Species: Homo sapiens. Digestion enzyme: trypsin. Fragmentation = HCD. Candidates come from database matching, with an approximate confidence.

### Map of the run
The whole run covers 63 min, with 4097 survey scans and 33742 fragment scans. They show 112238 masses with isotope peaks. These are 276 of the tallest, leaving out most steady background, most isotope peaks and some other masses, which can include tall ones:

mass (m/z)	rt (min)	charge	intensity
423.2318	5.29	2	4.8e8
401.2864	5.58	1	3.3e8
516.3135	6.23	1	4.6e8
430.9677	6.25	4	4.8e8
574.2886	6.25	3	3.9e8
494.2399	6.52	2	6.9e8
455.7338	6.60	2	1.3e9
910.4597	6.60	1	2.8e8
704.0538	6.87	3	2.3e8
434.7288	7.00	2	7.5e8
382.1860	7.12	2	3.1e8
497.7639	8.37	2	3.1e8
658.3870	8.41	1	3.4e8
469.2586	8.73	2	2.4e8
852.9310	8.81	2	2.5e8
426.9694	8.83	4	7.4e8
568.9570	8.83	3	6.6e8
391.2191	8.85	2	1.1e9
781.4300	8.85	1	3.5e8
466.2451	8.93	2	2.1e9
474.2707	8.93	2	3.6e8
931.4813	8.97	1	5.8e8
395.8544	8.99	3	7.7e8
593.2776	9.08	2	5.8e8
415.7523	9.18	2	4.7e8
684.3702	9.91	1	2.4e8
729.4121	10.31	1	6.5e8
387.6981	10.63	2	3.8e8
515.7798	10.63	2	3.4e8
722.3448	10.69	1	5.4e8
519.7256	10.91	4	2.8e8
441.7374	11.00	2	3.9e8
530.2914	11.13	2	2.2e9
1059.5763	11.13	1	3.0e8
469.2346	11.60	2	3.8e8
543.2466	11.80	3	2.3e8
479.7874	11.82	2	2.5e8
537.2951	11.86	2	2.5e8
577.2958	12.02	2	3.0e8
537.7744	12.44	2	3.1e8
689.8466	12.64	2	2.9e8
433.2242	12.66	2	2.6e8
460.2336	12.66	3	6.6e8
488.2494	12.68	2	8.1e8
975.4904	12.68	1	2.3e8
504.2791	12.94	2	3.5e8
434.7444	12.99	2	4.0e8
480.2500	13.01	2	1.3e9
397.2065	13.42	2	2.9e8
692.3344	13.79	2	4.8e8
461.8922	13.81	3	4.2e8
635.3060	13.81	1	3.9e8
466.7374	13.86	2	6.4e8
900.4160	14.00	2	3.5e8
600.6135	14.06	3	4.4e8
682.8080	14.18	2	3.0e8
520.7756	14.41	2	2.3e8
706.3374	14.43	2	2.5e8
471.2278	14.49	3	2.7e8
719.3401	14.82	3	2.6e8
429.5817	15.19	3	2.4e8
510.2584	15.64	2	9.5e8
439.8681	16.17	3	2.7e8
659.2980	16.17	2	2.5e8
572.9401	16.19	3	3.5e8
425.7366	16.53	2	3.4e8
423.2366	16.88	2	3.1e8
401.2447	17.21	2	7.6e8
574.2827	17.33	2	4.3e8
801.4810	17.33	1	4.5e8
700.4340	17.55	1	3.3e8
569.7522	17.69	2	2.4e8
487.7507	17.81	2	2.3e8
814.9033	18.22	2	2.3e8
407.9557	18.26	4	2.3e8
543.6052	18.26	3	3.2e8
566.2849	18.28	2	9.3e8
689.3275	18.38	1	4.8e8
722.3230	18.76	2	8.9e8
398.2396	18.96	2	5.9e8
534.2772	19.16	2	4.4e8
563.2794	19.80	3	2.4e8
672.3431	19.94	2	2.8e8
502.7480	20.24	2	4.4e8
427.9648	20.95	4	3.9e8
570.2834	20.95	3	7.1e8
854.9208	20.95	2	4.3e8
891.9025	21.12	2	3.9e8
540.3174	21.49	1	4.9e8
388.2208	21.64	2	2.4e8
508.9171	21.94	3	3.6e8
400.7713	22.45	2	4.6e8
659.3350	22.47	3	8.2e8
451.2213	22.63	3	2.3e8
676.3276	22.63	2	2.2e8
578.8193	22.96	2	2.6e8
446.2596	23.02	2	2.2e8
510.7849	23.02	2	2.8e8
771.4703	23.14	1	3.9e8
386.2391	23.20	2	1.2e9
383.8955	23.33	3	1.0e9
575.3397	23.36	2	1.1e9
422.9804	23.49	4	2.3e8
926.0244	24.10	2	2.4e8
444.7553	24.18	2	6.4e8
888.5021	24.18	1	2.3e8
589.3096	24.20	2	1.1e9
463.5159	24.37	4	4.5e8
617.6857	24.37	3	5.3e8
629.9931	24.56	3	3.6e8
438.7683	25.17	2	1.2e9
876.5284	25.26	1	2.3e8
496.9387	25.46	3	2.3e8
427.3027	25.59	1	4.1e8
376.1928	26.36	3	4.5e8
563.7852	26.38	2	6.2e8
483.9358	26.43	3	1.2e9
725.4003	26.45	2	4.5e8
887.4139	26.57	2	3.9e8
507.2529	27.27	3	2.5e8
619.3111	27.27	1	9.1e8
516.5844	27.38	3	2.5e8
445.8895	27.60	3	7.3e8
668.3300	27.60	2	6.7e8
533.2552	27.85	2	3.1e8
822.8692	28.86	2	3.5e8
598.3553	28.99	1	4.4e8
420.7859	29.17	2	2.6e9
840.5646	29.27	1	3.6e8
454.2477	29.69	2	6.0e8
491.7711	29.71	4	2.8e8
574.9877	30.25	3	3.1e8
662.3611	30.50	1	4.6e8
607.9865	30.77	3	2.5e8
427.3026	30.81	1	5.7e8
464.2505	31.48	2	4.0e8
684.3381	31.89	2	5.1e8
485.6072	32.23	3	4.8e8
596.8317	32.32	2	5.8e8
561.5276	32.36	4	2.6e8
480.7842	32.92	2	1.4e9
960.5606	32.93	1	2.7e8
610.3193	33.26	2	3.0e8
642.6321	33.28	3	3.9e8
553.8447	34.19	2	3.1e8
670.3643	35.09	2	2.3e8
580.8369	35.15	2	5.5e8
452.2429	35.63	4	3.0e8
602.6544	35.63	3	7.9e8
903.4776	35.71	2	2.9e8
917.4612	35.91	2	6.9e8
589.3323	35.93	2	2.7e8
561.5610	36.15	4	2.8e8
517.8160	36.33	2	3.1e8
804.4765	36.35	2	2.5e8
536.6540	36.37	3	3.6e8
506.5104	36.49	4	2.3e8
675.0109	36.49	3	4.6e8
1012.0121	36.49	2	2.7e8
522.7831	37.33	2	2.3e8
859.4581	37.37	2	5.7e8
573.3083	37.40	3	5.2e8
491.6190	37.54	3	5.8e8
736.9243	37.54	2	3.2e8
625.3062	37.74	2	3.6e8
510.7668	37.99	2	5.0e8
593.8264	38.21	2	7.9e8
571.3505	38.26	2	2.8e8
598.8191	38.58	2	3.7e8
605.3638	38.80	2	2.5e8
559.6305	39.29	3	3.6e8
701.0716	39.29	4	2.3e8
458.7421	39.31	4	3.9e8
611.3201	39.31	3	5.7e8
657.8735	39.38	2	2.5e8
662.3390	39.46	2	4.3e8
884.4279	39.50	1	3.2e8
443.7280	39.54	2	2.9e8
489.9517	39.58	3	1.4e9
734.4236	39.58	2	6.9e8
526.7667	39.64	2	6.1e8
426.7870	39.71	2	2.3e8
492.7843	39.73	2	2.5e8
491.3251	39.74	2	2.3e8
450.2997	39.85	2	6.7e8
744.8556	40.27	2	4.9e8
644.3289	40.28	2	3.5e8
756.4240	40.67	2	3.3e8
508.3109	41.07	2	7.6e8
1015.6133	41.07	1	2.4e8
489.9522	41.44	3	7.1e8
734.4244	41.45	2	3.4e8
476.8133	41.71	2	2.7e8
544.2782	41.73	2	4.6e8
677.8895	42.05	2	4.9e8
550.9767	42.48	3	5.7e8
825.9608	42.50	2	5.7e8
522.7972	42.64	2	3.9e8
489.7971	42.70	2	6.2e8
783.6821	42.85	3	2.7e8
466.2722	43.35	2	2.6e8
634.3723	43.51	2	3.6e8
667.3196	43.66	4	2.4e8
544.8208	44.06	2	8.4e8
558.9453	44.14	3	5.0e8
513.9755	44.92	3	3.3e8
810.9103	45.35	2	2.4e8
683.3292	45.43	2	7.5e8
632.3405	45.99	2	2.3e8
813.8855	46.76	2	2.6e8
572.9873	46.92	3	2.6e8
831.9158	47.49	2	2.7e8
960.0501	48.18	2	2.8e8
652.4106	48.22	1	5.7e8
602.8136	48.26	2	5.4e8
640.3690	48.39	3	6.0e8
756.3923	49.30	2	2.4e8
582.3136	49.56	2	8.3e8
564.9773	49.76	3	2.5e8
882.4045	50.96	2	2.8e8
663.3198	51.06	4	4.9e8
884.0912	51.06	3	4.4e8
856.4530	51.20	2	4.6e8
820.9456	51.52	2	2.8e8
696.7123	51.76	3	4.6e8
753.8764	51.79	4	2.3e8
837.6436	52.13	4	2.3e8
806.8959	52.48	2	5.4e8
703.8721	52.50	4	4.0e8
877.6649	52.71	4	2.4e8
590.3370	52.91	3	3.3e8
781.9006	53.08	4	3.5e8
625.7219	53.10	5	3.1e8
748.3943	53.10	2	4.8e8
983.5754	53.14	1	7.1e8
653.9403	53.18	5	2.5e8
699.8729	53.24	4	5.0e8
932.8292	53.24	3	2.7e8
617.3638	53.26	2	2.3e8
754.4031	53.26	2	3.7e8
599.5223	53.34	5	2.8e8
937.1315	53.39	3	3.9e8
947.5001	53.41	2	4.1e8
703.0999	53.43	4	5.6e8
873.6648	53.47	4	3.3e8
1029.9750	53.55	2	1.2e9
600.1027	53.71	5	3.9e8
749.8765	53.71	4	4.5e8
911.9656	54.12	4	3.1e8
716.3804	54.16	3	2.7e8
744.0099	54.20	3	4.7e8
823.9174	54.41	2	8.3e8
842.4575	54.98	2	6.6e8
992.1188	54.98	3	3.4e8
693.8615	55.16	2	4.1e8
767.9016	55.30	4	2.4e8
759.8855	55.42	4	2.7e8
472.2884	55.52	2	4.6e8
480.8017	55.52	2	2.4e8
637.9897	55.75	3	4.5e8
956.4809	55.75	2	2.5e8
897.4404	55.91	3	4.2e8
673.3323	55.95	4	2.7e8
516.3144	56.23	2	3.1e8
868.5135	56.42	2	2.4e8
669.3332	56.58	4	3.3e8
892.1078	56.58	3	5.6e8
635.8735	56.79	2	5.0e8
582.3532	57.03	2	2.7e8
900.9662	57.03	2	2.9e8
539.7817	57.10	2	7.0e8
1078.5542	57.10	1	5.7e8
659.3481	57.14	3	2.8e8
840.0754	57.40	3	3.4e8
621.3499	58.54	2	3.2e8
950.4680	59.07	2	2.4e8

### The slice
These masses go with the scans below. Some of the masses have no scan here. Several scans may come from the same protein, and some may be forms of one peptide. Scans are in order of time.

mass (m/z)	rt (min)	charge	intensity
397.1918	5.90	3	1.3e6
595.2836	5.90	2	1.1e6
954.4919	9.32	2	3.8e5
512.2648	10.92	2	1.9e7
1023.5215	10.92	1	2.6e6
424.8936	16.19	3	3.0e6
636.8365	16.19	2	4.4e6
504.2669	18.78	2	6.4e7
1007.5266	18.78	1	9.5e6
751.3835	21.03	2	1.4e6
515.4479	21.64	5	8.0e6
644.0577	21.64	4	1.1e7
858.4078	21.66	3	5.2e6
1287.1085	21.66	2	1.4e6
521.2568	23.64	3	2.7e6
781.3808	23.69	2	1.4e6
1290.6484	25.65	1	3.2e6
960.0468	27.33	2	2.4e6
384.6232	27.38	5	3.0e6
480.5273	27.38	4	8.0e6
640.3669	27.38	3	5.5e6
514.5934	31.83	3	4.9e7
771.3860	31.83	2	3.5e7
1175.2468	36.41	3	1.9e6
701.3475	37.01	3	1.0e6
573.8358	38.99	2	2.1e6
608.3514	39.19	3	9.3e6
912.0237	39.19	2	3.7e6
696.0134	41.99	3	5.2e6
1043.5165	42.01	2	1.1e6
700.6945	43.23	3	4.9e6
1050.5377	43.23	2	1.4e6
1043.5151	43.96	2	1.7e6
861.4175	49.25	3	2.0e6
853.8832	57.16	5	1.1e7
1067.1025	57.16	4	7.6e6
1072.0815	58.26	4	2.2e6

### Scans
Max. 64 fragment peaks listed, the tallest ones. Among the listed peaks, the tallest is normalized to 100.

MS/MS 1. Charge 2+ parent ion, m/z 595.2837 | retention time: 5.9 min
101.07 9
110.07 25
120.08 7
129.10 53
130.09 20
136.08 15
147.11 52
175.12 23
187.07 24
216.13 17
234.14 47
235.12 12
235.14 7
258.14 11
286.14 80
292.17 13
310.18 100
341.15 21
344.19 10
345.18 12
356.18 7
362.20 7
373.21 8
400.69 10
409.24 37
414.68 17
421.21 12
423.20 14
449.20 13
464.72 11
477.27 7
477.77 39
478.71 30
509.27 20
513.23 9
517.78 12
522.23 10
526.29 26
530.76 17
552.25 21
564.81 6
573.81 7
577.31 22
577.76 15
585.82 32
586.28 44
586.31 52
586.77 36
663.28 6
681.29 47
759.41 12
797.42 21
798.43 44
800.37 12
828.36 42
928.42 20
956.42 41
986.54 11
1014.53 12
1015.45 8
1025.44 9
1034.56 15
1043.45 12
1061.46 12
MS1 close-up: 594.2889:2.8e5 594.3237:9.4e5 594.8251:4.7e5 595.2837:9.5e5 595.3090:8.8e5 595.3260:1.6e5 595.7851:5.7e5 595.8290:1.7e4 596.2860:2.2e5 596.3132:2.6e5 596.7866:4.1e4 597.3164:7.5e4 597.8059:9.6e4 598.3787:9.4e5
First choice: EREHEFQSK [99%]
Protein: V-type proton ATPase subunit G 2 (ATP6V1G2, O95670)
Peaks accounted for: imm(Q) = 101.07, imm(H) = 110.07, imm(F) = 120.08, y1-H2O = 129.10, y1-NH3 = 130.09, y1 = 147.11, y2-H2O = 216.13, y2 = 234.14, b5(2+) = 341.15, y3-H2O = 344.19, y3-NH3 = 345.18, y3 = 362.20, b6(2+) = 414.68, b7(2+) = 478.71, y4 = 509.27, b8-H2O(2+) = 513.23, b8(2+) = 522.23, y8(2+) = 530.76, b4 = 552.25, p-H2O(2+) = 586.28, p-NH3(2+) = 586.77, b5-H2O = 663.28, b5 = 681.29, a6 = 800.37, b6 = 828.36, a7 = 928.42, b7 = 956.42, a8 = 1015.45, b8-H2O = 1025.44, b8 = 1043.45

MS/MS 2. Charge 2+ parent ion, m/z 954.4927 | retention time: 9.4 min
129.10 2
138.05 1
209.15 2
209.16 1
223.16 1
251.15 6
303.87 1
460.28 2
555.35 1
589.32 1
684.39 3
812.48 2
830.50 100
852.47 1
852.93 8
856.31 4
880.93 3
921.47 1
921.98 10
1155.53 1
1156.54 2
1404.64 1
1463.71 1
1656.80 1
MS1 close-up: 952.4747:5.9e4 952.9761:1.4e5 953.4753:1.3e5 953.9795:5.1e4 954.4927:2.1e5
First choice: no confident match

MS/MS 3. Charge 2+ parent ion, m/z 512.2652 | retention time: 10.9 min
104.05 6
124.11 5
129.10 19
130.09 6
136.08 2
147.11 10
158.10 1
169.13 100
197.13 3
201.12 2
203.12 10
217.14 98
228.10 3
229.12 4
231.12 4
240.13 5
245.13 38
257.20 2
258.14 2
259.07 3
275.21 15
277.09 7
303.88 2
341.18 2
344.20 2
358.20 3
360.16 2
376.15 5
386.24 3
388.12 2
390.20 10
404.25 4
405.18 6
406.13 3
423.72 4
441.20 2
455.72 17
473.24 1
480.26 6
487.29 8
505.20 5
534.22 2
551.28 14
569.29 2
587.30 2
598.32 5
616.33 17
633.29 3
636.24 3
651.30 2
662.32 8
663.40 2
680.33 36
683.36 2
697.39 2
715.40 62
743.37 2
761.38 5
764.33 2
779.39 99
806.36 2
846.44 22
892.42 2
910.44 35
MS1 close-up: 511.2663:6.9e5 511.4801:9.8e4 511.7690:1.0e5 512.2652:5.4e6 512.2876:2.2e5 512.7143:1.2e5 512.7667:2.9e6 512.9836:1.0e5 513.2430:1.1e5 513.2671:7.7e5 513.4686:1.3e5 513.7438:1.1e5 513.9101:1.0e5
First choice: LMVEM(ox)EKK [99%]
Protein: Creatine kinase M-type (CKM, P06732)
Peaks accounted for: imm(M) = 104.05, y1-H2O = 129.10, y1-NH3 = 130.09, y1 = 147.11, int(VE-CO) = 201.12, int(MV-CO) = 203.12, a2 = 217.14, int(VE) = 229.12, int(MV) = 231.12, int(EK-H2O) = 240.13, b2 = 245.13, y2-H2O = 257.20, int(EK) = 258.14, int(EM(ox)-H2O) = 259.07, y2 = 275.21, int(EM(ox)) = 277.09, b3 = 344.20, y6-CH4SO(2+) = 358.20, int(MVE) = 360.16, int(VEM(ox)) = 376.15, y3-H2O = 386.24, int(EM(ox)E-H2O) = 388.12, y6(2+) = 390.20, y3 = 404.25, int(M(ox)EK) = 405.18, int(EM(ox)E) = 406.13, y7-CH4SO(2+) = 423.72, y7(2+) = 455.72, b4 = 473.24, p-CH4SO(2+) = 480.26, y4-CH4SO = 487.29, int(VEM(ox)E) = 505.20, int(EM(ox)EK) = 534.22, y4 = 551.28, y5-CH4SO = 616.33, y5-H2O = 662.32, y5 = 680.33, y6-CH4SO = 715.40, y6-H2O = 761.38, y6 = 779.39, y7-CH4SO = 846.44, y7-H2O = 892.42, y7 = 910.44

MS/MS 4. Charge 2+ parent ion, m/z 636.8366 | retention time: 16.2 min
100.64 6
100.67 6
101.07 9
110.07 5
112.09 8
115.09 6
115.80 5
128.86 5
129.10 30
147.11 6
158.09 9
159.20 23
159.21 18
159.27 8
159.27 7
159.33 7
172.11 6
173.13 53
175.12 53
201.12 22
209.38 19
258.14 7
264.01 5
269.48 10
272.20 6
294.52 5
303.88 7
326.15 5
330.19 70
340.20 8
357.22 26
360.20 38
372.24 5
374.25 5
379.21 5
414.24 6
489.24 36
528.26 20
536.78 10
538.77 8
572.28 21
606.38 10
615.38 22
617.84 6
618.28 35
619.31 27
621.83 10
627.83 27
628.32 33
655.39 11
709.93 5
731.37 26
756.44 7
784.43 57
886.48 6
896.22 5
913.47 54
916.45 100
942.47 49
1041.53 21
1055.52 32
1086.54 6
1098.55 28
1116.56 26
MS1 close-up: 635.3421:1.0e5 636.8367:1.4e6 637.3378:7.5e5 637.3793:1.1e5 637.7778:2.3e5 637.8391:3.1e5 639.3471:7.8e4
First choice: SLRGQLEEQGR [99%]
Protein: FYVE and coiled-coil domain-containing protein 1 (FYCO1, Q9BQS8)
Peaks accounted for: imm(Q) = 101.07, imm(R-NH3) = 112.09, y1-NH3 = 158.09, a2 = 173.13, y1 = 175.12, b2 = 201.12, b3-NH3 = 340.20, b3 = 357.22, y3 = 360.20, b4 = 414.24, y4 = 489.24, y9-NH3(2+) = 528.26, y9(2+) = 536.78, y5 = 618.28, p-H2O(2+) = 627.83, p-NH3(2+) = 628.32, b6 = 655.39, y6 = 731.37, a7 = 756.44, b7 = 784.43, b8 = 913.47, y8 = 916.45, b9 = 1041.53, y9-NH3 = 1055.52, b10 = 1098.55

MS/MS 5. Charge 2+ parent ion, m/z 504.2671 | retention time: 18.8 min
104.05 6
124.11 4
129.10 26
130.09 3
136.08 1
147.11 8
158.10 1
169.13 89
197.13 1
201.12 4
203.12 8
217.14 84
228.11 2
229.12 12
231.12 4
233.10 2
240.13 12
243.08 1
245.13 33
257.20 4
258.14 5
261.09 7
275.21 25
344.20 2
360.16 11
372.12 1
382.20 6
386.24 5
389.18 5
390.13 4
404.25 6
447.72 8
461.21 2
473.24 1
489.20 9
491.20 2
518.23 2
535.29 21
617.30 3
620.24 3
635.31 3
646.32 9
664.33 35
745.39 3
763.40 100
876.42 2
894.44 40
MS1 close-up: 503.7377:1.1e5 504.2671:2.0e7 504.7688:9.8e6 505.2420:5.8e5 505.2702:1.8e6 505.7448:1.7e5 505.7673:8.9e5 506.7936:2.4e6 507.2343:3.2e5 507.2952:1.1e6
Against scan 3, the neutral mass is about 16.00 Da lighter. Recurring here: scan 3's b2, b3, b4, y1, y2 and y3. Shifted by that mass, divided by the ion's charge: scan 3's y4 to 535.29, y5 to 664.33, y6 to 763.40, y6(2+) to 382.20, y7 to 894.44.
First choice: LMVEMEKK [99%]
Protein: Creatine kinase M-type (CKM, P06732)
Peaks accounted for: imm(M) = 104.05, y1-H2O = 129.10, y1-NH3 = 130.09, y1 = 147.11, int(VE-CO) = 201.12, int(MV-CO) = 203.12, a2 = 217.14, int(VE) = 229.12, int(MV) = 231.12, int(EM-CO) = 233.10, int(EK-H2O) = 240.13, int(EM-H2O) = 243.08, b2 = 245.13, y2-H2O = 257.20, int(EK) = 258.14, int(EM) = 261.09, y2 = 275.21, b3 = 344.20, int(MVE) = 360.16, int(EME-H2O) = 372.12, y6(2+) = 382.20, y3-H2O = 386.24, int(MEK) = 389.18, int(EME) = 390.13, y3 = 404.25, y7(2+) = 447.72, b4 = 473.24, int(VEME) = 489.20, int(MVEM) = 491.20, int(EMEK) = 518.23, y4 = 535.29, y5-H2O = 646.32, y5 = 664.33, y6-H2O = 745.39, y6 = 763.40, y7 = 894.44

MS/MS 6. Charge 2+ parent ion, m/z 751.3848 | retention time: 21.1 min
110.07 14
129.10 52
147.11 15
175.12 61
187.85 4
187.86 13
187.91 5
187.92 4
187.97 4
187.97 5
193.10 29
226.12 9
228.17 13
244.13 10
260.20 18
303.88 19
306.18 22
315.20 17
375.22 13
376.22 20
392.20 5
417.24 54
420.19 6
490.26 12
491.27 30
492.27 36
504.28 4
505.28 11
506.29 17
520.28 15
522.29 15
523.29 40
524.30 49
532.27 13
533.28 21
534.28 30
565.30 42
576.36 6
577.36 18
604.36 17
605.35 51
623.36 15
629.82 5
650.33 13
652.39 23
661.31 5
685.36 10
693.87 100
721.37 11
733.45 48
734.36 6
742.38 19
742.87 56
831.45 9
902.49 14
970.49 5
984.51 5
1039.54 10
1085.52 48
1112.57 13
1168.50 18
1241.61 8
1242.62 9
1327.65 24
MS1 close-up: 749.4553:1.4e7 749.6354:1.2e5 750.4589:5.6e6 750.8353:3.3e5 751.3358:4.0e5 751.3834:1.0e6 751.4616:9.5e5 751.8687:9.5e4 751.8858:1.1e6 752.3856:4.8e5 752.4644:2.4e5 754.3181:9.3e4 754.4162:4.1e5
First choice: DKEGAALREDLER [99%]
Protein: FYVE and coiled-coil domain-containing protein 1 (FYCO1, Q9BQS8)
Peaks accounted for: y1 = 175.12, b2-H2O = 226.12, b2 = 244.13, y3 = 417.24, y8-H2O(2+) = 492.27, y4 = 532.27, y10(2+) = 565.30, y11(2+) = 629.82, y5 = 661.31, b7 = 685.36, y12(2+) = 693.87, p-H2O(2+) = 742.38, p-NH3(2+) = 742.87, b9 = 970.49, y8-NH3 = 984.51, b10 = 1085.52, y10-NH3 = 1112.57, y11-NH3 = 1241.61, y11-NH3 iso1 = 1242.62, b12 = 1327.65

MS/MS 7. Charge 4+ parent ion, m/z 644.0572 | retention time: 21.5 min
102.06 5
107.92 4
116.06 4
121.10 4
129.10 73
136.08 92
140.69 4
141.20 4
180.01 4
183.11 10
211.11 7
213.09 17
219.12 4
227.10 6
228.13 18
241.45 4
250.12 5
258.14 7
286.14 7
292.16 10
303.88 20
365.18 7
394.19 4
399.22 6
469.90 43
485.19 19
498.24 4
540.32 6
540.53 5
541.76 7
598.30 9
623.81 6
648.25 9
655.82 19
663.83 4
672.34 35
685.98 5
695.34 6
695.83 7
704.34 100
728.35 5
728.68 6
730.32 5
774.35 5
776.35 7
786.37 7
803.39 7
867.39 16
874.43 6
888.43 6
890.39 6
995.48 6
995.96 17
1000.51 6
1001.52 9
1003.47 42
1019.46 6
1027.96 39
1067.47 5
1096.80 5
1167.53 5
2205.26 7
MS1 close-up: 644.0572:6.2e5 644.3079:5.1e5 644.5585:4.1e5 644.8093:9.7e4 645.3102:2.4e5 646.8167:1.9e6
First choice: LNYKPEEEYPDLSKHNNHM(ox)AK [99%]
Protein: Creatine kinase M-type (CKM, P06732)
Peaks accounted for: imm(E) = 102.06, y1-H2O = 129.10, imm(Y) = 136.08, b2-NH3 = 211.11, int(PD) = 213.09, int(PE) = 227.10, b2 = 228.13, int(YK) = 292.16, y3 = 365.18, y12(3+) = 469.90, int(PEEE) = 485.19, y8(2+) = 498.24, y9(2+) = 541.76, y10(2+) = 598.30, y11-CH4SO(2+) = 623.81, int(PEEEY) = 648.25, y11(2+) = 655.82, y12-CH4SO(2+) = 672.34, y12-H2O(2+) = 695.34, y12-NH3(2+) = 695.83, y12(2+) = 704.34, y18(3+) = 728.35, y6 = 730.32, y7-CH4SO = 803.39, y7 = 867.39, b7 = 874.43, y8 = 995.48, y17-CH4SO(2+) = 995.96, b8 = 1003.47, y17-NH3(2+) = 1019.46, y17(2+) = 1027.96

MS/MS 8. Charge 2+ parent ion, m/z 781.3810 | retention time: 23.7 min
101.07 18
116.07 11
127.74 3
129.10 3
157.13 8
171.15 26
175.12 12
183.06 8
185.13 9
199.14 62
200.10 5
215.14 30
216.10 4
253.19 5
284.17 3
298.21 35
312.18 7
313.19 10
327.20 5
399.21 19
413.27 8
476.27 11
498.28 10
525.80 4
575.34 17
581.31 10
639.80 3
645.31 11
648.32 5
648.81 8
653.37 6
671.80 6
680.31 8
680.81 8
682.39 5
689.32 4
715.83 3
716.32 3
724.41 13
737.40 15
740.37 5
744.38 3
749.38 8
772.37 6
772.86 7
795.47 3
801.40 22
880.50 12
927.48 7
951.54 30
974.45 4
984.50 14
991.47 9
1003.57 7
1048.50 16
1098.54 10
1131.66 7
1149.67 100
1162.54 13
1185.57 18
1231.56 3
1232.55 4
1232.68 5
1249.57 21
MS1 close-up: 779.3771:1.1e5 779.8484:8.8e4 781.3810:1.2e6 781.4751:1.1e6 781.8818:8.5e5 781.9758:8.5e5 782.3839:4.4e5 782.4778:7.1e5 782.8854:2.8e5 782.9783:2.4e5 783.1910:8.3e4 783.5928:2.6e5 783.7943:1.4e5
First choice: LAQSNGW(kyn)GVM(ox)VSHR [90%]
Protein: Beta-enolase (ENO3, P13929)
Peaks accounted for: imm(Q) = 101.07, a2 = 157.13, y1 = 175.12, b2 = 185.13, y2 = 312.18, b3 = 313.19, y3 = 399.21, y4 = 498.28, y5-CH4SO = 581.31, y5 = 645.31, y12-H2O(2+) = 680.31, y12-NH3(2+) = 680.81, y12(2+) = 689.32, y13-H2O(2+) = 715.83, y13-NH3(2+) = 716.32, y7-CH4SO = 737.40, y6 = 744.38, p-CH4SO(2+) = 749.38, p-H2O(2+) = 772.37, p-NH3(2+) = 772.86, y7 = 801.40, y8-CH4SO = 927.48, y8-NH3 = 974.45, y9-CH4SO = 984.50, y8 = 991.47, y9 = 1048.50, y10-CH4SO = 1098.54, y10 = 1162.54, y11-CH4SO = 1185.57, y11-H2O = 1231.56, y11-NH3 = 1232.55, y11 = 1249.57

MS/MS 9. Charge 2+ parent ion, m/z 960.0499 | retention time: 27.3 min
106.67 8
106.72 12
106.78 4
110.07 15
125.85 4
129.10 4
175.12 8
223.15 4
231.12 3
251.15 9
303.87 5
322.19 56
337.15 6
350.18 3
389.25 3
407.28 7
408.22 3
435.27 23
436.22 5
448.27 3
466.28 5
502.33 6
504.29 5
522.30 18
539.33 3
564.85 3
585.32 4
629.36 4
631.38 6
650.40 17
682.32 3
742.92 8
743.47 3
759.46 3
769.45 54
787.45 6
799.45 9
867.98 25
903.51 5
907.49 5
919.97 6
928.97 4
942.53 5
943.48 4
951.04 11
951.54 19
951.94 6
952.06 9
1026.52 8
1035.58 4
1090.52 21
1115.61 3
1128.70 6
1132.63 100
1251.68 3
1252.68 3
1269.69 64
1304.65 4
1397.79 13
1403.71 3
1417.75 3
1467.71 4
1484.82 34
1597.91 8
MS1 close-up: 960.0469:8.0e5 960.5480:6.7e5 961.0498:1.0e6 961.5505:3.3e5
First choice: LAHLSKHPKFEEILTR [99%]
Protein: Creatine kinase M-type (CKM, P06732)
Peaks accounted for: imm(H) = 110.07, y1 = 175.12, int(HL-CO) = 223.15, int(HL) = 251.15, b3 = 322.19, y3 = 389.25, a4 = 407.28, b4 = 435.27, int(HLSK) = 466.28, y4 = 502.33, b5-H2O = 504.29, b5 = 522.30, y5 = 631.38, b6 = 650.40, y12(2+) = 742.92, a7 = 759.46, b7-H2O = 769.45, b7 = 787.45, y13(2+) = 799.45, y14(2+) = 867.98, y15(2+) = 903.51, y7 = 907.49, p-H2O(2+) = 951.04, p-NH3(2+) = 951.54, y8 = 1035.58, y9-NH3 = 1115.61, y9 = 1132.63, y10-H2O = 1251.68, y10-H2O iso1 = 1252.68, y10 = 1269.69, y11 = 1397.79, b12 = 1417.75, y12 = 1484.82, y13 = 1597.91

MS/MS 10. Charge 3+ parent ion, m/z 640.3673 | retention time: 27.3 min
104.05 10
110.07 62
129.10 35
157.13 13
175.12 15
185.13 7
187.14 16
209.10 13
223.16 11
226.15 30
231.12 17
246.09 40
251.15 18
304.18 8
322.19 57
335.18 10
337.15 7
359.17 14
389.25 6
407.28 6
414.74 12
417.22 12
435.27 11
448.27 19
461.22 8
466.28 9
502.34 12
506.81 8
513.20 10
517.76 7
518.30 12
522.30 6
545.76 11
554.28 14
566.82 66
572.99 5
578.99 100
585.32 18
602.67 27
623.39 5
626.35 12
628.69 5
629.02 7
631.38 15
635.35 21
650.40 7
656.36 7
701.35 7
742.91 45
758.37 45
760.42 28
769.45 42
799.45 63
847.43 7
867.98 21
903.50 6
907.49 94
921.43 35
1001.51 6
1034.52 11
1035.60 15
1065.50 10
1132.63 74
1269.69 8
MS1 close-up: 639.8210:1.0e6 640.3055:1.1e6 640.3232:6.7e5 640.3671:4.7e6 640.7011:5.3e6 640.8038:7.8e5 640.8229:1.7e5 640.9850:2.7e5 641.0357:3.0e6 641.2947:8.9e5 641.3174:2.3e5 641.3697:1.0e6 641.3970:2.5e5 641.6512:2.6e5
Same neutral mass as scan 9, in a different charge state and at about the same time. The peaks in common include that scan's y5, y7, y9, y10, y12(2+), y13(2+), y14(2+) and y15(2+).
First choice: LAHLSKHPKFEEILTR [99%]
Protein: Creatine kinase M-type (CKM, P06732)
Peaks accounted for: imm(H) = 110.07, a2 = 157.13, y1 = 175.12, b2 = 185.13, int(AH) = 209.10, int(HL-CO) = 223.16, int(PK) = 226.15, int(HL) = 251.15, b3-H2O = 304.18, b3 = 322.19, y3 = 389.25, a4 = 407.28, b4 = 435.27, int(HLSK) = 466.28, y4 = 502.34, b9(2+) = 506.81, y8(2+) = 518.30, b5 = 522.30, y9(2+) = 566.82, y14(3+) = 578.99, y15(3+) = 602.67, y10-H2O(2+) = 626.35, y5 = 631.38, y10(2+) = 635.35, b6 = 650.40, y12(2+) = 742.91, y6 = 760.42, b7-H2O = 769.45, y13(2+) = 799.45, y14(2+) = 867.98, y15(2+) = 903.50, y7 = 907.49, y9 = 1132.63, y10 = 1269.69

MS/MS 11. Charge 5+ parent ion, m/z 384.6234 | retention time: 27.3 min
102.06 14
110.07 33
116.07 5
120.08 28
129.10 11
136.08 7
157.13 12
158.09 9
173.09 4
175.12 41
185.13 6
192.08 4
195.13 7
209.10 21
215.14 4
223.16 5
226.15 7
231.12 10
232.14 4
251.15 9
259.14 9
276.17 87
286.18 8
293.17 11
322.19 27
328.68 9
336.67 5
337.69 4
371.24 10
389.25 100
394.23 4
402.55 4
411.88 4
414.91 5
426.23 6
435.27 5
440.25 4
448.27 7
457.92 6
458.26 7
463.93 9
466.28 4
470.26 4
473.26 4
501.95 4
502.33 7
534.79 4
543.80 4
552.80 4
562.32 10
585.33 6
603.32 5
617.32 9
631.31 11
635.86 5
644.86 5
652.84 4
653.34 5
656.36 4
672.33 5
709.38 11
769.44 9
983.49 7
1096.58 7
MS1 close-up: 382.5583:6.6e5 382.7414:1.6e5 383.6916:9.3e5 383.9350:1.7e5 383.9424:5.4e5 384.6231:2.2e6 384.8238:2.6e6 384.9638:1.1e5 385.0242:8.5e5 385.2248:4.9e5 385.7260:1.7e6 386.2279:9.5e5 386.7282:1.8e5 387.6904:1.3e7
Same neutral mass as scan 10, at another charge and at about the same time. The peaks in common include that scan's b2, b3, b4, y1, y3 and y4.
First choice: LAHLSKHPKFEEILTR [99%]
Protein: Creatine kinase M-type (CKM, P06732)
Peaks accounted for: imm(E) = 102.06, imm(H) = 110.07, imm(F) = 120.08, a2 = 157.13, y1-NH3 = 158.09, y1 = 175.12, b2 = 185.13, y3(2+) = 195.13, int(AH) = 209.10, int(LT) = 215.14, int(HL-CO) = 223.16, int(PK) = 226.15, int(HL) = 251.15, y2-NH3 = 259.14, y2 = 276.17, b3 = 322.19, y3-H2O = 371.24, y3 = 389.25, b7(2+) = 394.23, b4 = 435.27, int(HLSK) = 466.28, b12(3+) = 473.26, y4 = 502.33, int(PKFEE) = 631.31, b11-H2O(2+) = 635.86, b11(2+) = 644.86, b12(2+) = 709.38, b7-H2O = 769.44

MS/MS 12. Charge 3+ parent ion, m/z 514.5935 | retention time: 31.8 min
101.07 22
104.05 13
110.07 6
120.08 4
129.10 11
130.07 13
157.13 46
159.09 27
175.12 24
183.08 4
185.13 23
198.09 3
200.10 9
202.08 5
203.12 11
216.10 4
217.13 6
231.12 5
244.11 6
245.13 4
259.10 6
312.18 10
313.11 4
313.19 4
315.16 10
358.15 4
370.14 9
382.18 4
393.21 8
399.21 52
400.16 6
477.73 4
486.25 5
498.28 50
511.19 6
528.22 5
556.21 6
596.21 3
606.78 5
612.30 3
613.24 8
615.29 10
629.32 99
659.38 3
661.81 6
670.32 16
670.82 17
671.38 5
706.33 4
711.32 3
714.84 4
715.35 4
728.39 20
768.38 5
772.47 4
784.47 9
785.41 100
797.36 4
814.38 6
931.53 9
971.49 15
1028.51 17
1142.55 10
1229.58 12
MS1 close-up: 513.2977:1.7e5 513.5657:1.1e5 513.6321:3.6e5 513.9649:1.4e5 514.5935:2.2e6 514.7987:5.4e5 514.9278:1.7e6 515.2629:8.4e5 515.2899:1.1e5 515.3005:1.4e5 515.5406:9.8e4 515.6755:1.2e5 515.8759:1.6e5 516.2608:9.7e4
Relative to scan 8, this peptide measures about 19.99 Da lighter. Recurring here: scan 8's b2, b3, y1, y2, y3 and y4. Moved by the same mass: that scan's y8 to 971.49, y9 to 1028.51, y10 to 1142.55, y11 to 1229.58.
First choice: LAQSNGWGVMVSHR [99%]
Protein: Beta-enolase (ENO3, P13929)
Peaks accounted for: imm(Q) = 101.07, imm(M) = 104.05, imm(H) = 110.07, a2 = 157.13, imm(W) = 159.09, y1 = 175.12, b2 = 185.13, int(QS-H2O) = 198.09, int(AQ) = 200.10, int(SN) = 202.08, int(VM-CO) = 203.12, int(QS) = 216.10, int(VM) = 231.12, int(GW) = 244.11, int(SNG) = 259.10, y2 = 312.18, b3 = 313.19, y5(2+) = 315.16, int(NGW) = 358.15, y3-NH3 = 382.18, y7(2+) = 393.21, y3 = 399.21, y8-NH3(2+) = 477.73, y8(2+) = 486.25, y4 = 498.28, y11-NH3(2+) = 606.78, y11(2+) = 615.29, y5 = 629.32, y12-H2O(2+) = 670.32, y12-NH3(2+) = 670.82, y13-NH3(2+) = 706.33, y13(2+) = 714.84, y13(2+) iso1 = 715.35, y6 = 728.39, y7-NH3 = 768.38, y7 = 785.41, b8-NH3 = 797.36, b8 = 814.38, y8 = 971.49, y9 = 1028.51, y10 = 1142.55, y11 = 1229.58

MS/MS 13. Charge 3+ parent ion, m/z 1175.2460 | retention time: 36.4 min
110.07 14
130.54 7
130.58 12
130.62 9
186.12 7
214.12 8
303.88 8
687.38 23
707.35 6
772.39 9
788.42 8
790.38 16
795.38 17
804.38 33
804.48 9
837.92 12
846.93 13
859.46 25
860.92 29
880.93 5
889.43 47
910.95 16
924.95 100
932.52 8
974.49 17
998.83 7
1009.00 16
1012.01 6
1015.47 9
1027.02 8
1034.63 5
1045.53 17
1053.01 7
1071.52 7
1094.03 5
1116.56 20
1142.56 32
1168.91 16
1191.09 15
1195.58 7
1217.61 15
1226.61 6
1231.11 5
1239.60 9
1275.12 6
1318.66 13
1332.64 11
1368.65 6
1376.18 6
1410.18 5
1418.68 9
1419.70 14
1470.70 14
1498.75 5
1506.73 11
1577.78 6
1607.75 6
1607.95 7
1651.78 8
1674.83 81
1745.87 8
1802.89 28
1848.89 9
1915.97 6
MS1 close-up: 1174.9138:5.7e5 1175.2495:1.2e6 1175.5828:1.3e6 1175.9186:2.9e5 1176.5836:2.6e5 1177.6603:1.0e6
First choice: no peptide assigned

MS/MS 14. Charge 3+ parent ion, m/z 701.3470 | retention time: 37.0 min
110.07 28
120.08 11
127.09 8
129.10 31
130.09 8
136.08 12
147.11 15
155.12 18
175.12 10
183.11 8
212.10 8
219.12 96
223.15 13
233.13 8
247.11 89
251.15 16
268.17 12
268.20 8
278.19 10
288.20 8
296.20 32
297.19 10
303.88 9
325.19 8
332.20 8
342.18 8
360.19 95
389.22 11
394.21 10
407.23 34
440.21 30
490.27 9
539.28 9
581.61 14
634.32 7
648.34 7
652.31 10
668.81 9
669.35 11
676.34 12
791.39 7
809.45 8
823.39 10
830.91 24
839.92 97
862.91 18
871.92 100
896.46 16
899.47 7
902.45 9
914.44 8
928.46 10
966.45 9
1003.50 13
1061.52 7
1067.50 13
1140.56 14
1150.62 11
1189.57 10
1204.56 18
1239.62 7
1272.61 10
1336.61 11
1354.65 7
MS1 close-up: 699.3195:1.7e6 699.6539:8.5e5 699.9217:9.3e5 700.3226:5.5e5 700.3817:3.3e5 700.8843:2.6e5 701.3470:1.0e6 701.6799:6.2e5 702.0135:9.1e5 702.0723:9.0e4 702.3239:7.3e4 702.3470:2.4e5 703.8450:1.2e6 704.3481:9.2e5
First choice: M(ox)VIPGGIDVHTHFQM(ox)PYK [99%]
Protein: Dihydropyrimidinase-related protein 3 (DPYSL3, Q14195)
Peaks accounted for: imm(H) = 110.07, imm(F) = 120.08, y1-H2O = 129.10, y1-NH3 = 130.09, imm(Y) = 136.08, y1 = 147.11, b2-CH4SO = 183.11, int(PGG) = 212.10, a2 = 219.12, b2 = 247.11, int(IPG) = 268.17, b3-CH4SO = 296.20, int(IPGG) = 325.19, a3 = 332.20, b3-H2O = 342.18, b3 = 360.19, y3-H2O = 389.22, y3 = 407.23, int(PGGID) = 440.21, y4-CH4SO = 490.27, int(PGGIDV) = 539.28, y15(3+) = 581.61, y10(2+) = 652.31, y14-CH4SO(2+) = 791.39, y14(2+) = 823.39, y15-CH4SO(2+) = 839.92, y15-H2O(2+) = 862.91, y15(2+) = 871.92, y16-CH4SO(2+) = 896.46, y7-CH4SO = 902.45, y16(2+) = 928.46, y7 = 966.45, y8-CH4SO = 1003.50, y8 = 1067.50, y9-CH4SO = 1140.56, y9 = 1204.56, y10-CH4SO = 1239.62, y11-CH4SO = 1354.65

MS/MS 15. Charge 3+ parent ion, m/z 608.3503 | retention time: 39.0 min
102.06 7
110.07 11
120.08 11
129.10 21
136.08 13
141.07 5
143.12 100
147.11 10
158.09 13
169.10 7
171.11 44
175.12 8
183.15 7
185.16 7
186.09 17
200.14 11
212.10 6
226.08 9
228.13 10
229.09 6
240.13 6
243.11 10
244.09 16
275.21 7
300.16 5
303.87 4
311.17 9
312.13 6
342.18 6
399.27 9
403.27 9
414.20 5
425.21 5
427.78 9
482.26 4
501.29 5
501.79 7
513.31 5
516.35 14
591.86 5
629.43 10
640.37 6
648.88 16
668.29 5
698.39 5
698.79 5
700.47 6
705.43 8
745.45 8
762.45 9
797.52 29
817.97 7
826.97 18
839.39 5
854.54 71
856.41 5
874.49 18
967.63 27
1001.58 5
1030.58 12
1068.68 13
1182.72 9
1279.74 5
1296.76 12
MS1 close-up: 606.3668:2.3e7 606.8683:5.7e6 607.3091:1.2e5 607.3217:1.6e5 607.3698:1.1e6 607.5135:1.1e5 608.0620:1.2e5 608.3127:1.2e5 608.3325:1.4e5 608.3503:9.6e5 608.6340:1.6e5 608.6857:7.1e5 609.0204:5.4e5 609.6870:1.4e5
First choice: AVENINNTLGPALLQKK [99%]
Protein: Beta-enolase (ENO3, P13929)
Peaks accounted for: imm(E) = 102.06, y1-H2O = 129.10, a2 = 143.12, y1 = 147.11, int(PA) = 169.10, b2 = 171.11, int(NI-CO) = 200.14, int(EN-H2O) = 226.08, int(NI) = 228.13, int(NN) = 229.09, int(EN) = 244.09, y2 = 275.21, b3 = 300.16, int(NIN) = 342.18, y7(2+) = 399.27, y3 = 403.27, b4 = 414.20, y8(2+) = 427.78, y4 = 516.35, y11(2+) = 591.86, y5 = 629.43, y12-NH3(2+) = 640.37, y12(2+) = 648.88, y6 = 700.47, y13(2+) = 705.43, y14(2+) = 762.45, y7 = 797.52, y15-H2O(2+) = 817.97, y15(2+) = 826.97, b8-NH3 = 839.39, y8 = 854.54, b8 = 856.41, y9 = 967.63, y10 = 1068.68, y11 = 1182.72, y12-NH3 = 1279.74, y12 = 1296.76

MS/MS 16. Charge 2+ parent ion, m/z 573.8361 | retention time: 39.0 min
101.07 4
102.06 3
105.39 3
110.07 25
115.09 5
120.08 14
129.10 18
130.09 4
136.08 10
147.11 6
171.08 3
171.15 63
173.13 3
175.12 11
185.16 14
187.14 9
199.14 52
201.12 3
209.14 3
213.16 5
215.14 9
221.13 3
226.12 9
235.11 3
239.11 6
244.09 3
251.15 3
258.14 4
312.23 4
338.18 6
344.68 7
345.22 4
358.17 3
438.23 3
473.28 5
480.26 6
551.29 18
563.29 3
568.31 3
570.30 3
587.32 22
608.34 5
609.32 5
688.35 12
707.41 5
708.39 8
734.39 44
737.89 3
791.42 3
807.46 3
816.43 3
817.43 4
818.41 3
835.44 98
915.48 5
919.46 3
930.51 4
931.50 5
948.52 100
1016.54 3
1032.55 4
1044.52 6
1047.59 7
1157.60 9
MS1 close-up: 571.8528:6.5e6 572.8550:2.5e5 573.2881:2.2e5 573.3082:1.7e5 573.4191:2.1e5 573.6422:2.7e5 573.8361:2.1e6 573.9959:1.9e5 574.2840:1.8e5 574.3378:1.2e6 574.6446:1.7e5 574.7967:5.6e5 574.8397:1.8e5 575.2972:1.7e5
First choice: VVITFNQGLR [99%]
Protein: Acetyl-coenzyme A synthetase 2-like, mitochondrial (ACSS1, Q9NUB1)
Peaks accounted for: imm(Q) = 101.07, imm(F) = 120.08, a2 = 171.15, y1 = 175.12, int(VI-CO) = 185.16, int(IT-CO) = 187.14, b2 = 199.14, int(VI) = 213.16, int(IT) = 215.14, b3 = 312.23, y3 = 345.22, y4 = 473.28, y5-NH3 = 570.30, y5 = 587.32, y6 = 734.39, y7-H2O = 817.43, y7-NH3 = 818.41, y7 = 835.44, y8-H2O = 930.51, y8-NH3 = 931.50, y8 = 948.52, y9 = 1047.59

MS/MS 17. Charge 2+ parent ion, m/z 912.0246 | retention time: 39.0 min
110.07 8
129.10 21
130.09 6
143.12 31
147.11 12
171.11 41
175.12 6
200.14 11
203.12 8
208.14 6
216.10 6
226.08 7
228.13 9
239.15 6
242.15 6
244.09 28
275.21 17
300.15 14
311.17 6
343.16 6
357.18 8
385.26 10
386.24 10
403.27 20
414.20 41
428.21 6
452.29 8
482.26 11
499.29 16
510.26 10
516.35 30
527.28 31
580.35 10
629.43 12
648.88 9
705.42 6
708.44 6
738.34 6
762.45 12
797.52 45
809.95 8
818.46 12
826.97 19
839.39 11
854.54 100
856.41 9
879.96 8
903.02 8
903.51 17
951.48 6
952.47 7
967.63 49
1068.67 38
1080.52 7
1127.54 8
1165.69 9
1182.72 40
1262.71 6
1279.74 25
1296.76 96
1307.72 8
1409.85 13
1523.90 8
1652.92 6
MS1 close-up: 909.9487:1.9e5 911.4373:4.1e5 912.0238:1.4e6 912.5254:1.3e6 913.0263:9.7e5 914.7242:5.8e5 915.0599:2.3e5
Same neutral mass as scan 15, in a different charge state and at about the same time. Recurring here: that scan's y9, y10, y11, y12, y12(2+), y13(2+), y14(2+) and y15(2+).
First choice: AVENINNTLGPALLQKK [99%]
Protein: Beta-enolase (ENO3, P13929)
Peaks accounted for: y1-H2O = 129.10, y1-NH3 = 130.09, a2 = 143.12, y1 = 147.11, b2 = 171.11, int(NI-CO) = 200.14, int(NT) = 216.10, int(EN-H2O) = 226.08, int(NI) = 228.13, int(LQ) = 242.15, int(EN) = 244.09, y2 = 275.21, b3 = 300.15, int(VEN) = 343.16, int(ENI) = 357.18, y3-H2O = 385.26, y3-NH3 = 386.24, y3 = 403.27, b4 = 414.20, a5 = 499.29, b5-NH3 = 510.26, y4 = 516.35, b5 = 527.28, y5 = 629.43, y12(2+) = 648.88, y13(2+) = 705.42, b7-NH3 = 738.34, y14(2+) = 762.45, y7 = 797.52, y15-NH3(2+) = 818.46, y15(2+) = 826.97, b8-NH3 = 839.39, y8 = 854.54, b8 = 856.41, p-H2O(2+) = 903.02, p-NH3(2+) = 903.51, b9-NH3 = 952.47, y9 = 967.63, y10 = 1068.67, y11-NH3 = 1165.69, y11 = 1182.72, y12-NH3 = 1279.74, y12 = 1296.76, y13 = 1409.85, y14 = 1523.90, y15 = 1652.92

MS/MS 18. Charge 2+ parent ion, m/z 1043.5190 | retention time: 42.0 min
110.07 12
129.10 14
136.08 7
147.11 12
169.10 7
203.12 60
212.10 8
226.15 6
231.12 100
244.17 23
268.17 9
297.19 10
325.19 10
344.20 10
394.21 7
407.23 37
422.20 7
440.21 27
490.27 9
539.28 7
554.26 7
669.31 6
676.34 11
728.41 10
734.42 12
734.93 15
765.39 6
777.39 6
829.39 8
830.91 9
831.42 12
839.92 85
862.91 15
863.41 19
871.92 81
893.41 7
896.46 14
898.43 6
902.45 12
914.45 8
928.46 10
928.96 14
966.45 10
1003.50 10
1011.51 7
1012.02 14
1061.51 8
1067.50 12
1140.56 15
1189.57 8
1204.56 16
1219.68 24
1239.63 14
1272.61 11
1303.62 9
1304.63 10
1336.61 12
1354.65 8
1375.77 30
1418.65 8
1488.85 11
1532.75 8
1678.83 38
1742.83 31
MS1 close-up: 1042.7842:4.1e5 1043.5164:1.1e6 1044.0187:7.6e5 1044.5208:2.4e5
Relative to scan 14, the neutral mass is about 16.00 Da lighter. The peaks in common include that scan's y1, y3, y7, y8, y9, y15(2+) and y16(2+). Shifted by that mass: that scan's b2 to 231.12, b3 to 344.20.
First choice: MVIPGGIDVHTHFQM(ox)PYK [98%]
Protein: Dihydropyrimidinase-related protein 3 (DPYSL3, Q14195)
Peaks accounted for: imm(H) = 110.07, y1-H2O = 129.10, imm(Y) = 136.08, y1 = 147.11, a2 = 203.12, int(PGG) = 212.10, b2 = 231.12, int(IPG) = 268.17, int(IPGG) = 325.19, b3 = 344.20, y3 = 407.23, int(PGGID) = 440.21, y4-CH4SO = 490.27, int(PGGIDV) = 539.28, y4 = 554.26, b8-H2O = 765.39, y6 = 829.39, y15-CH4SO(2+) = 839.92, y15-H2O(2+) = 862.91, y15-NH3(2+) = 863.41, y15(2+) = 871.92, y16-CH4SO(2+) = 896.46, y7-CH4SO = 902.45, y16(2+) = 928.46, y16(2+) iso1 = 928.96, y7 = 966.45, y8-CH4SO = 1003.50, p-CH4SO(2+) = 1011.51, p-CH4SO(2+) iso1 = 1012.02, y8 = 1067.50, y9-CH4SO = 1140.56, y9 = 1204.56, b12-H2O = 1239.63, y10 = 1303.62, y10 iso1 = 1304.63, y11-CH4SO = 1354.65, y11 = 1418.65, y15-CH4SO = 1678.83, y15 = 1742.83

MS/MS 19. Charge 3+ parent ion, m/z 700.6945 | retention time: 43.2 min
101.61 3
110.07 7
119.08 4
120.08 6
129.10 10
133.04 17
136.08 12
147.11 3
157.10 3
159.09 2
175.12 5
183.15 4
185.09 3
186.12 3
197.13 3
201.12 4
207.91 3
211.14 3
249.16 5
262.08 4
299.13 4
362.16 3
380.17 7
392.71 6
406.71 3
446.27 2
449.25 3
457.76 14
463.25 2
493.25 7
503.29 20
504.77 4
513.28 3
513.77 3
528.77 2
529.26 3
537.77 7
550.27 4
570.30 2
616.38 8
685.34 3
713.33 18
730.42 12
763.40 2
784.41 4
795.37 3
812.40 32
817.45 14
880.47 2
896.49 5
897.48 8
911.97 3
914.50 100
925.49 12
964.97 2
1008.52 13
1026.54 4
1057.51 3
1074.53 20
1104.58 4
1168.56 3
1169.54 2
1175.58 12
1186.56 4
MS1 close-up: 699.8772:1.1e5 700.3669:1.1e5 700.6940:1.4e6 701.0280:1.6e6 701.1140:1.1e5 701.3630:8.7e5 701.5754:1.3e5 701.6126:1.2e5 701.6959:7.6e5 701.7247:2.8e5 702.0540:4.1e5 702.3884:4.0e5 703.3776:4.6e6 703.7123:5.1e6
First choice: NQHLGYVLTC(cam)PSNLGTGLR [99%]
Protein: Creatine kinase M-type (CKM, P06732)
Peaks accounted for: imm(H) = 110.07, imm(C(cam)) = 133.04, imm(Y) = 136.08, int(PS-CO) = 157.10, y1 = 175.12, int(PS) = 185.09, int(TC(cam)) = 262.08, int(PSN) = 299.13, b3-H2O = 362.16, b3 = 380.17, b7(2+) = 406.71, y4 = 446.27, y9(2+) = 457.76, b8(2+) = 463.25, b4 = 493.25, y5 = 503.29, b9-H2O(2+) = 504.77, b9(2+) = 513.77, y10-H2O(2+) = 528.77, y10-NH3(2+) = 529.26, y10(2+) = 537.77, b5 = 550.27, y6 = 616.38, a6 = 685.34, b6 = 713.33, y7 = 730.42, a7 = 784.41, b7-NH3 = 795.37, b7 = 812.40, y8 = 817.45, y9-H2O = 896.49, y9-NH3 = 897.48, y9 = 914.50, b8 = 925.49, b9-H2O = 1008.52, b9 = 1026.54, y10-NH3 = 1057.51, y10 = 1074.53, b10-H2O = 1168.56, b10-NH3 = 1169.54, y11 = 1175.58, b10 = 1186.56

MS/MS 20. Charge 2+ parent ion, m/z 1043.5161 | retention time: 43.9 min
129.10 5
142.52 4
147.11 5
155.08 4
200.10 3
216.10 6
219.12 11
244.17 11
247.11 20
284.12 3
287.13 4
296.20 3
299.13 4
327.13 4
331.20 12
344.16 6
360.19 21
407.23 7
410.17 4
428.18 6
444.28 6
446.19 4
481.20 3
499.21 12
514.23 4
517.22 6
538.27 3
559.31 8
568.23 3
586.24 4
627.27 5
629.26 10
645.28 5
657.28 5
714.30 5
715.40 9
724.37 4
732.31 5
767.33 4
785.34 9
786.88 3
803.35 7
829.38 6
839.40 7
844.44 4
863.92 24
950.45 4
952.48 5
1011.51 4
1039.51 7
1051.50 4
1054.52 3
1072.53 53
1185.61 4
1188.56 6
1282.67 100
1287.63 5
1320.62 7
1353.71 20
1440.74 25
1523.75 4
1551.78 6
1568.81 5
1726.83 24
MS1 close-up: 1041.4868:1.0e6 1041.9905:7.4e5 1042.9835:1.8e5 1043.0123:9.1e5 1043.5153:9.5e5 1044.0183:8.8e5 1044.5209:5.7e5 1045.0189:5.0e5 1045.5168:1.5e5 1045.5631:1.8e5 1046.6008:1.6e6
Relative to scan 14, the neutral mass is about 16.00 Da lighter. The peaks in common include scan 14's b2, b3, y1 and y3. Moved by the same mass, divided by the ion's charge: scan 14's y7 to 950.45, y8 to 1051.50, y9 to 1188.56, y15(2+) to 863.92.
First choice: M(ox)VIPGGIDVHTHFQMPYK [99%]
Protein: Dihydropyrimidinase-related protein 3 (DPYSL3, Q14195)
Peaks accounted for: y1-H2O = 129.10, y1 = 147.11, a2 = 219.12, b2 = 247.11, b3-CH4SO = 296.20, b3 = 360.19, y3 = 407.23, y4 = 538.27, y13(2+) = 786.88, y15(2+) = 863.92, y7 = 950.45, p-CH4SO(2+) = 1011.51, y8 = 1051.50, y9 = 1188.56, y10 = 1287.63, y15 = 1726.83

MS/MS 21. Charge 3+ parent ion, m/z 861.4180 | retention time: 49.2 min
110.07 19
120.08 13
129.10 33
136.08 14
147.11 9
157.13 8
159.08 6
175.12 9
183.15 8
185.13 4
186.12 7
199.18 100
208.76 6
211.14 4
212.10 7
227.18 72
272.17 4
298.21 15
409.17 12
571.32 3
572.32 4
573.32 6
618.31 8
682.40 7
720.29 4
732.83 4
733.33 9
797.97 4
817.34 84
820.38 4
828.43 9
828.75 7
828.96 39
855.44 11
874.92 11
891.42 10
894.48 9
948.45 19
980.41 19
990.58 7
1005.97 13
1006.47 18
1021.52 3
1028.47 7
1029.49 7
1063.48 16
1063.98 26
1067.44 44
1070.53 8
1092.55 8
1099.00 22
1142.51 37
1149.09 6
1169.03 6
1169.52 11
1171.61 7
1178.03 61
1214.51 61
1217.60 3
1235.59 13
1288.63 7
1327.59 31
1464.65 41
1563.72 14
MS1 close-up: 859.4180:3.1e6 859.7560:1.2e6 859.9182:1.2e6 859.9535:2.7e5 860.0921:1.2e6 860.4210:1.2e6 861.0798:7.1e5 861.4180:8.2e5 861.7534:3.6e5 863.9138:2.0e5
First choice: LLASADDFGKVHLFSYPC(cam)C(cam)QPR isolated at M+1 [99%]
Protein: Echinoderm microtubule-associated protein-like 2 (EML2, O95834)
Peaks accounted for: imm(H) = 110.07, imm(F) = 120.08, imm(Y) = 136.08, int(LA-CO) = 157.13, int(AS) = 159.08, y1 = 175.12, int(LA) = 185.13, int(GK) = 186.12, a2 = 199.18, b2 = 227.18, y2 = 272.17, b3 = 298.21, y6(2+) = 409.17, y5 = 720.29, y11(2+) = 732.83, y11(2+) iso1 = 733.33, y6 = 817.34, y14(2+) = 874.92, y15(2+) = 948.45, y7 = 980.41, y16(2+) = 1005.97, y16(2+) iso1 = 1006.47, y17(2+) = 1063.48, y17(2+) iso1 = 1063.98, y8 = 1067.44, y18(2+) = 1099.00, y19(2+) = 1142.51, y20-H2O(2+) = 1169.03, y20-NH3(2+) = 1169.52, y20(2+) = 1178.03, y9 = 1214.51, y10 = 1327.59, y11 = 1464.65, y12 = 1563.72

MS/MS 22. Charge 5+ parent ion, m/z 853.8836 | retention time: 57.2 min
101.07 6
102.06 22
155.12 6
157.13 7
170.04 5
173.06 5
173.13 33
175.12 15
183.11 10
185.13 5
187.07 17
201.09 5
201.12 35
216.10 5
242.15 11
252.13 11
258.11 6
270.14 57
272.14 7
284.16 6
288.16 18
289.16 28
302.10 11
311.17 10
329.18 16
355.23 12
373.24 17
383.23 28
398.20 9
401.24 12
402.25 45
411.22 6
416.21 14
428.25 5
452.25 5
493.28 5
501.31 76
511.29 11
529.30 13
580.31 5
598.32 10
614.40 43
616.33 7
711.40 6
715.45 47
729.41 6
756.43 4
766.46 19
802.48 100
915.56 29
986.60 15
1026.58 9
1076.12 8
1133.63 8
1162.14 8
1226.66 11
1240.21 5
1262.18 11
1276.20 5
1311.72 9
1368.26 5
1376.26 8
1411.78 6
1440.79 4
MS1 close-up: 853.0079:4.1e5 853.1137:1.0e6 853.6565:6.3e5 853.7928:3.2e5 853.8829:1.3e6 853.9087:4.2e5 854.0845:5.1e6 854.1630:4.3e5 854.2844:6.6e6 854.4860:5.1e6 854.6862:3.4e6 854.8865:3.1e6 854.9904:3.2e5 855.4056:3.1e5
First choice: ISSIQSIVPALEIANAHRKPLVIIAEDVDGEALSTLVLNR [90%]
Protein: 60 kDa heat shock protein, mitochondrial (HSPD1, P10809)
Peaks accounted for: imm(Q) = 101.07, imm(E) = 102.06, int(AL-CO) = 157.13, int(DG) = 173.06, a2 = 173.13, y1 = 175.12, b2-H2O = 183.11, int(AL) = 185.13, int(GE) = 187.07, int(AE) = 201.09, b2 = 201.12, int(QS) = 216.10, int(IQ) = 242.15, int(GEA) = 258.11, b3-H2O = 270.14, y2-NH3 = 272.14, b3 = 288.16, y2 = 289.16, int(DGE) = 302.10, int(SIQ-H2O) = 311.17, int(SIQ) = 329.18, a4 = 373.24, b4-H2O = 383.23, b4 = 401.24, y3 = 402.25, int(PALE) = 411.22, int(SSIQ) = 416.21, int(QSIV) = 428.25, y4 = 501.31, b5-H2O = 511.29, b5 = 529.30, b6-H2O = 598.32, y5 = 614.40, b6 = 616.33, b7-H2O = 711.40, y6 = 715.45, b7 = 729.41, y7 = 802.48, y8 = 915.56, y9 = 986.60

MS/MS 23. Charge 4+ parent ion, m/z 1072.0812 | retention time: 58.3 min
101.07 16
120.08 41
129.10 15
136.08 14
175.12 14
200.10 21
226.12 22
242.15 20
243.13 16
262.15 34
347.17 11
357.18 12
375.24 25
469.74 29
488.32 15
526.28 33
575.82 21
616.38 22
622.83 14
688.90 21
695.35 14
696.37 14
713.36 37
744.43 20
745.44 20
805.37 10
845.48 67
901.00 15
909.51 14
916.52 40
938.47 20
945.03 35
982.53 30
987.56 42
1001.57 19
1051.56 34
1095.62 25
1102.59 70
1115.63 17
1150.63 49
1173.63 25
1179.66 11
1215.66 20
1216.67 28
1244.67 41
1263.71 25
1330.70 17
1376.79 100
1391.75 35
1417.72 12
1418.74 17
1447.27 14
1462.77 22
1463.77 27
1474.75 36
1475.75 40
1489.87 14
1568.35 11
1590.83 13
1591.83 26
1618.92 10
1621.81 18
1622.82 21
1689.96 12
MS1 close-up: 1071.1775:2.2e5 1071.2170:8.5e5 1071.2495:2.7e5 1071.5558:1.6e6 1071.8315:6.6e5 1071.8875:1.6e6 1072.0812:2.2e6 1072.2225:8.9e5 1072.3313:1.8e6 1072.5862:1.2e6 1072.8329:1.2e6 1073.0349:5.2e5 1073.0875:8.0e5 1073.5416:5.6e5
First choice: no peptide assigned

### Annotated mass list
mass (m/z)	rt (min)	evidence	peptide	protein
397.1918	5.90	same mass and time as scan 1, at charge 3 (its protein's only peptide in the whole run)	EREHEFQSK	ATP6V1G2 (rests on one peptide)
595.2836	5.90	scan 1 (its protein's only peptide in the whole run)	EREHEFQSK	ATP6V1G2 (rests on one peptide)
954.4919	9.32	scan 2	unknown	-
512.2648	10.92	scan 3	LMVEM(ox)EKK	CKM
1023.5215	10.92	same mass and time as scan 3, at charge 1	LMVEM(ox)EKK	CKM
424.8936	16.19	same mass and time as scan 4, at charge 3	SLRGQLEEQGR	FYCO1
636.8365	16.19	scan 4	SLRGQLEEQGR	FYCO1
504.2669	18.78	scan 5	LMVEMEKK	CKM
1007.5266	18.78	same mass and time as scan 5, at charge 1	LMVEMEKK	CKM
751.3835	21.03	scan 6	DKEGAALREDLER	FYCO1
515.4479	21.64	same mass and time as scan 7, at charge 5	LNYKPEEEYPDLSKHNNHM(ox)AK	CKM
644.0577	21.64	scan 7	LNYKPEEEYPDLSKHNNHM(ox)AK	CKM
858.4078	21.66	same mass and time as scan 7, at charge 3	LNYKPEEEYPDLSKHNNHM(ox)AK	CKM
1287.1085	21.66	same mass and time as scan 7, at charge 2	LNYKPEEEYPDLSKHNNHM(ox)AK	CKM
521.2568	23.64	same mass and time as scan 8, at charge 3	LAQSNGW(kyn)GVM(ox)VSHR	ENO3
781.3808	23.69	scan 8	LAQSNGW(kyn)GVM(ox)VSHR	ENO3
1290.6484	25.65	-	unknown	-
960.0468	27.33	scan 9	LAHLSKHPKFEEILTR	CKM
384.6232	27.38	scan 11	LAHLSKHPKFEEILTR	CKM
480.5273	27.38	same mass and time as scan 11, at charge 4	LAHLSKHPKFEEILTR	CKM
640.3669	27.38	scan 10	LAHLSKHPKFEEILTR	CKM
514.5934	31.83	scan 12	LAQSNGWGVMVSHR	ENO3
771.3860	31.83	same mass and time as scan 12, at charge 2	LAQSNGWGVMVSHR	ENO3
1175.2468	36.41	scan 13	unknown	-
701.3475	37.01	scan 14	M(ox)VIPGGIDVHTHFQM(ox)PYK	DPYSL3
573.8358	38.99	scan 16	VVITFNQGLR	ACSS1
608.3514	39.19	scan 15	AVENINNTLGPALLQKK	ENO3
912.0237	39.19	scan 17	AVENINNTLGPALLQKK	ENO3
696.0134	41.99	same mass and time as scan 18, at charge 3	MVIPGGIDVHTHFQM(ox)PYK	DPYSL3
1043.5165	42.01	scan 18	MVIPGGIDVHTHFQM(ox)PYK	DPYSL3
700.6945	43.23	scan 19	NQHLGYVLTC(cam)PSNLGTGLR	CKM
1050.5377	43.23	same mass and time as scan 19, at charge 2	NQHLGYVLTC(cam)PSNLGTGLR	CKM
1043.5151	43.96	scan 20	M(ox)VIPGGIDVHTHFQMPYK	DPYSL3
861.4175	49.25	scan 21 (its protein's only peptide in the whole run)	LLASADDFGKVHLFSYPC(cam)C(cam)QPR isolated at M+1	EML2 (rests on one peptide)
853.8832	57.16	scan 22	ISSIQSIVPALEIANAHRKPLVIIAEDVDGEALSTLVLNR	HSPD1
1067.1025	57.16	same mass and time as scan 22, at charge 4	ISSIQSIVPALEIANAHRKPLVIIAEDVDGEALSTLVLNR	HSPD1
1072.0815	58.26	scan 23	unknown	-

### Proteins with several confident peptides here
- Scans 3, 5, 7, 9, 10, 11 and 19: 4 peptides of Creatine kinase M-type (CKM, P06732). These scans cover residues 12-32, 274-292, 299-314 and 359-366 of its 381 residues.
- Scans 4 and 6: 2 peptides of FYVE and coiled-coil domain-containing protein 1 (FYCO1, Q9BQS8). These scans cover residues 1027-1037 and 1078-1090 of its 1478 residues.
- Scans 8, 12, 15 and 17: 2 peptides of Beta-enolase (ENO3, P13929). These scans cover residues 65-81 and 359-372 of its 434 residues.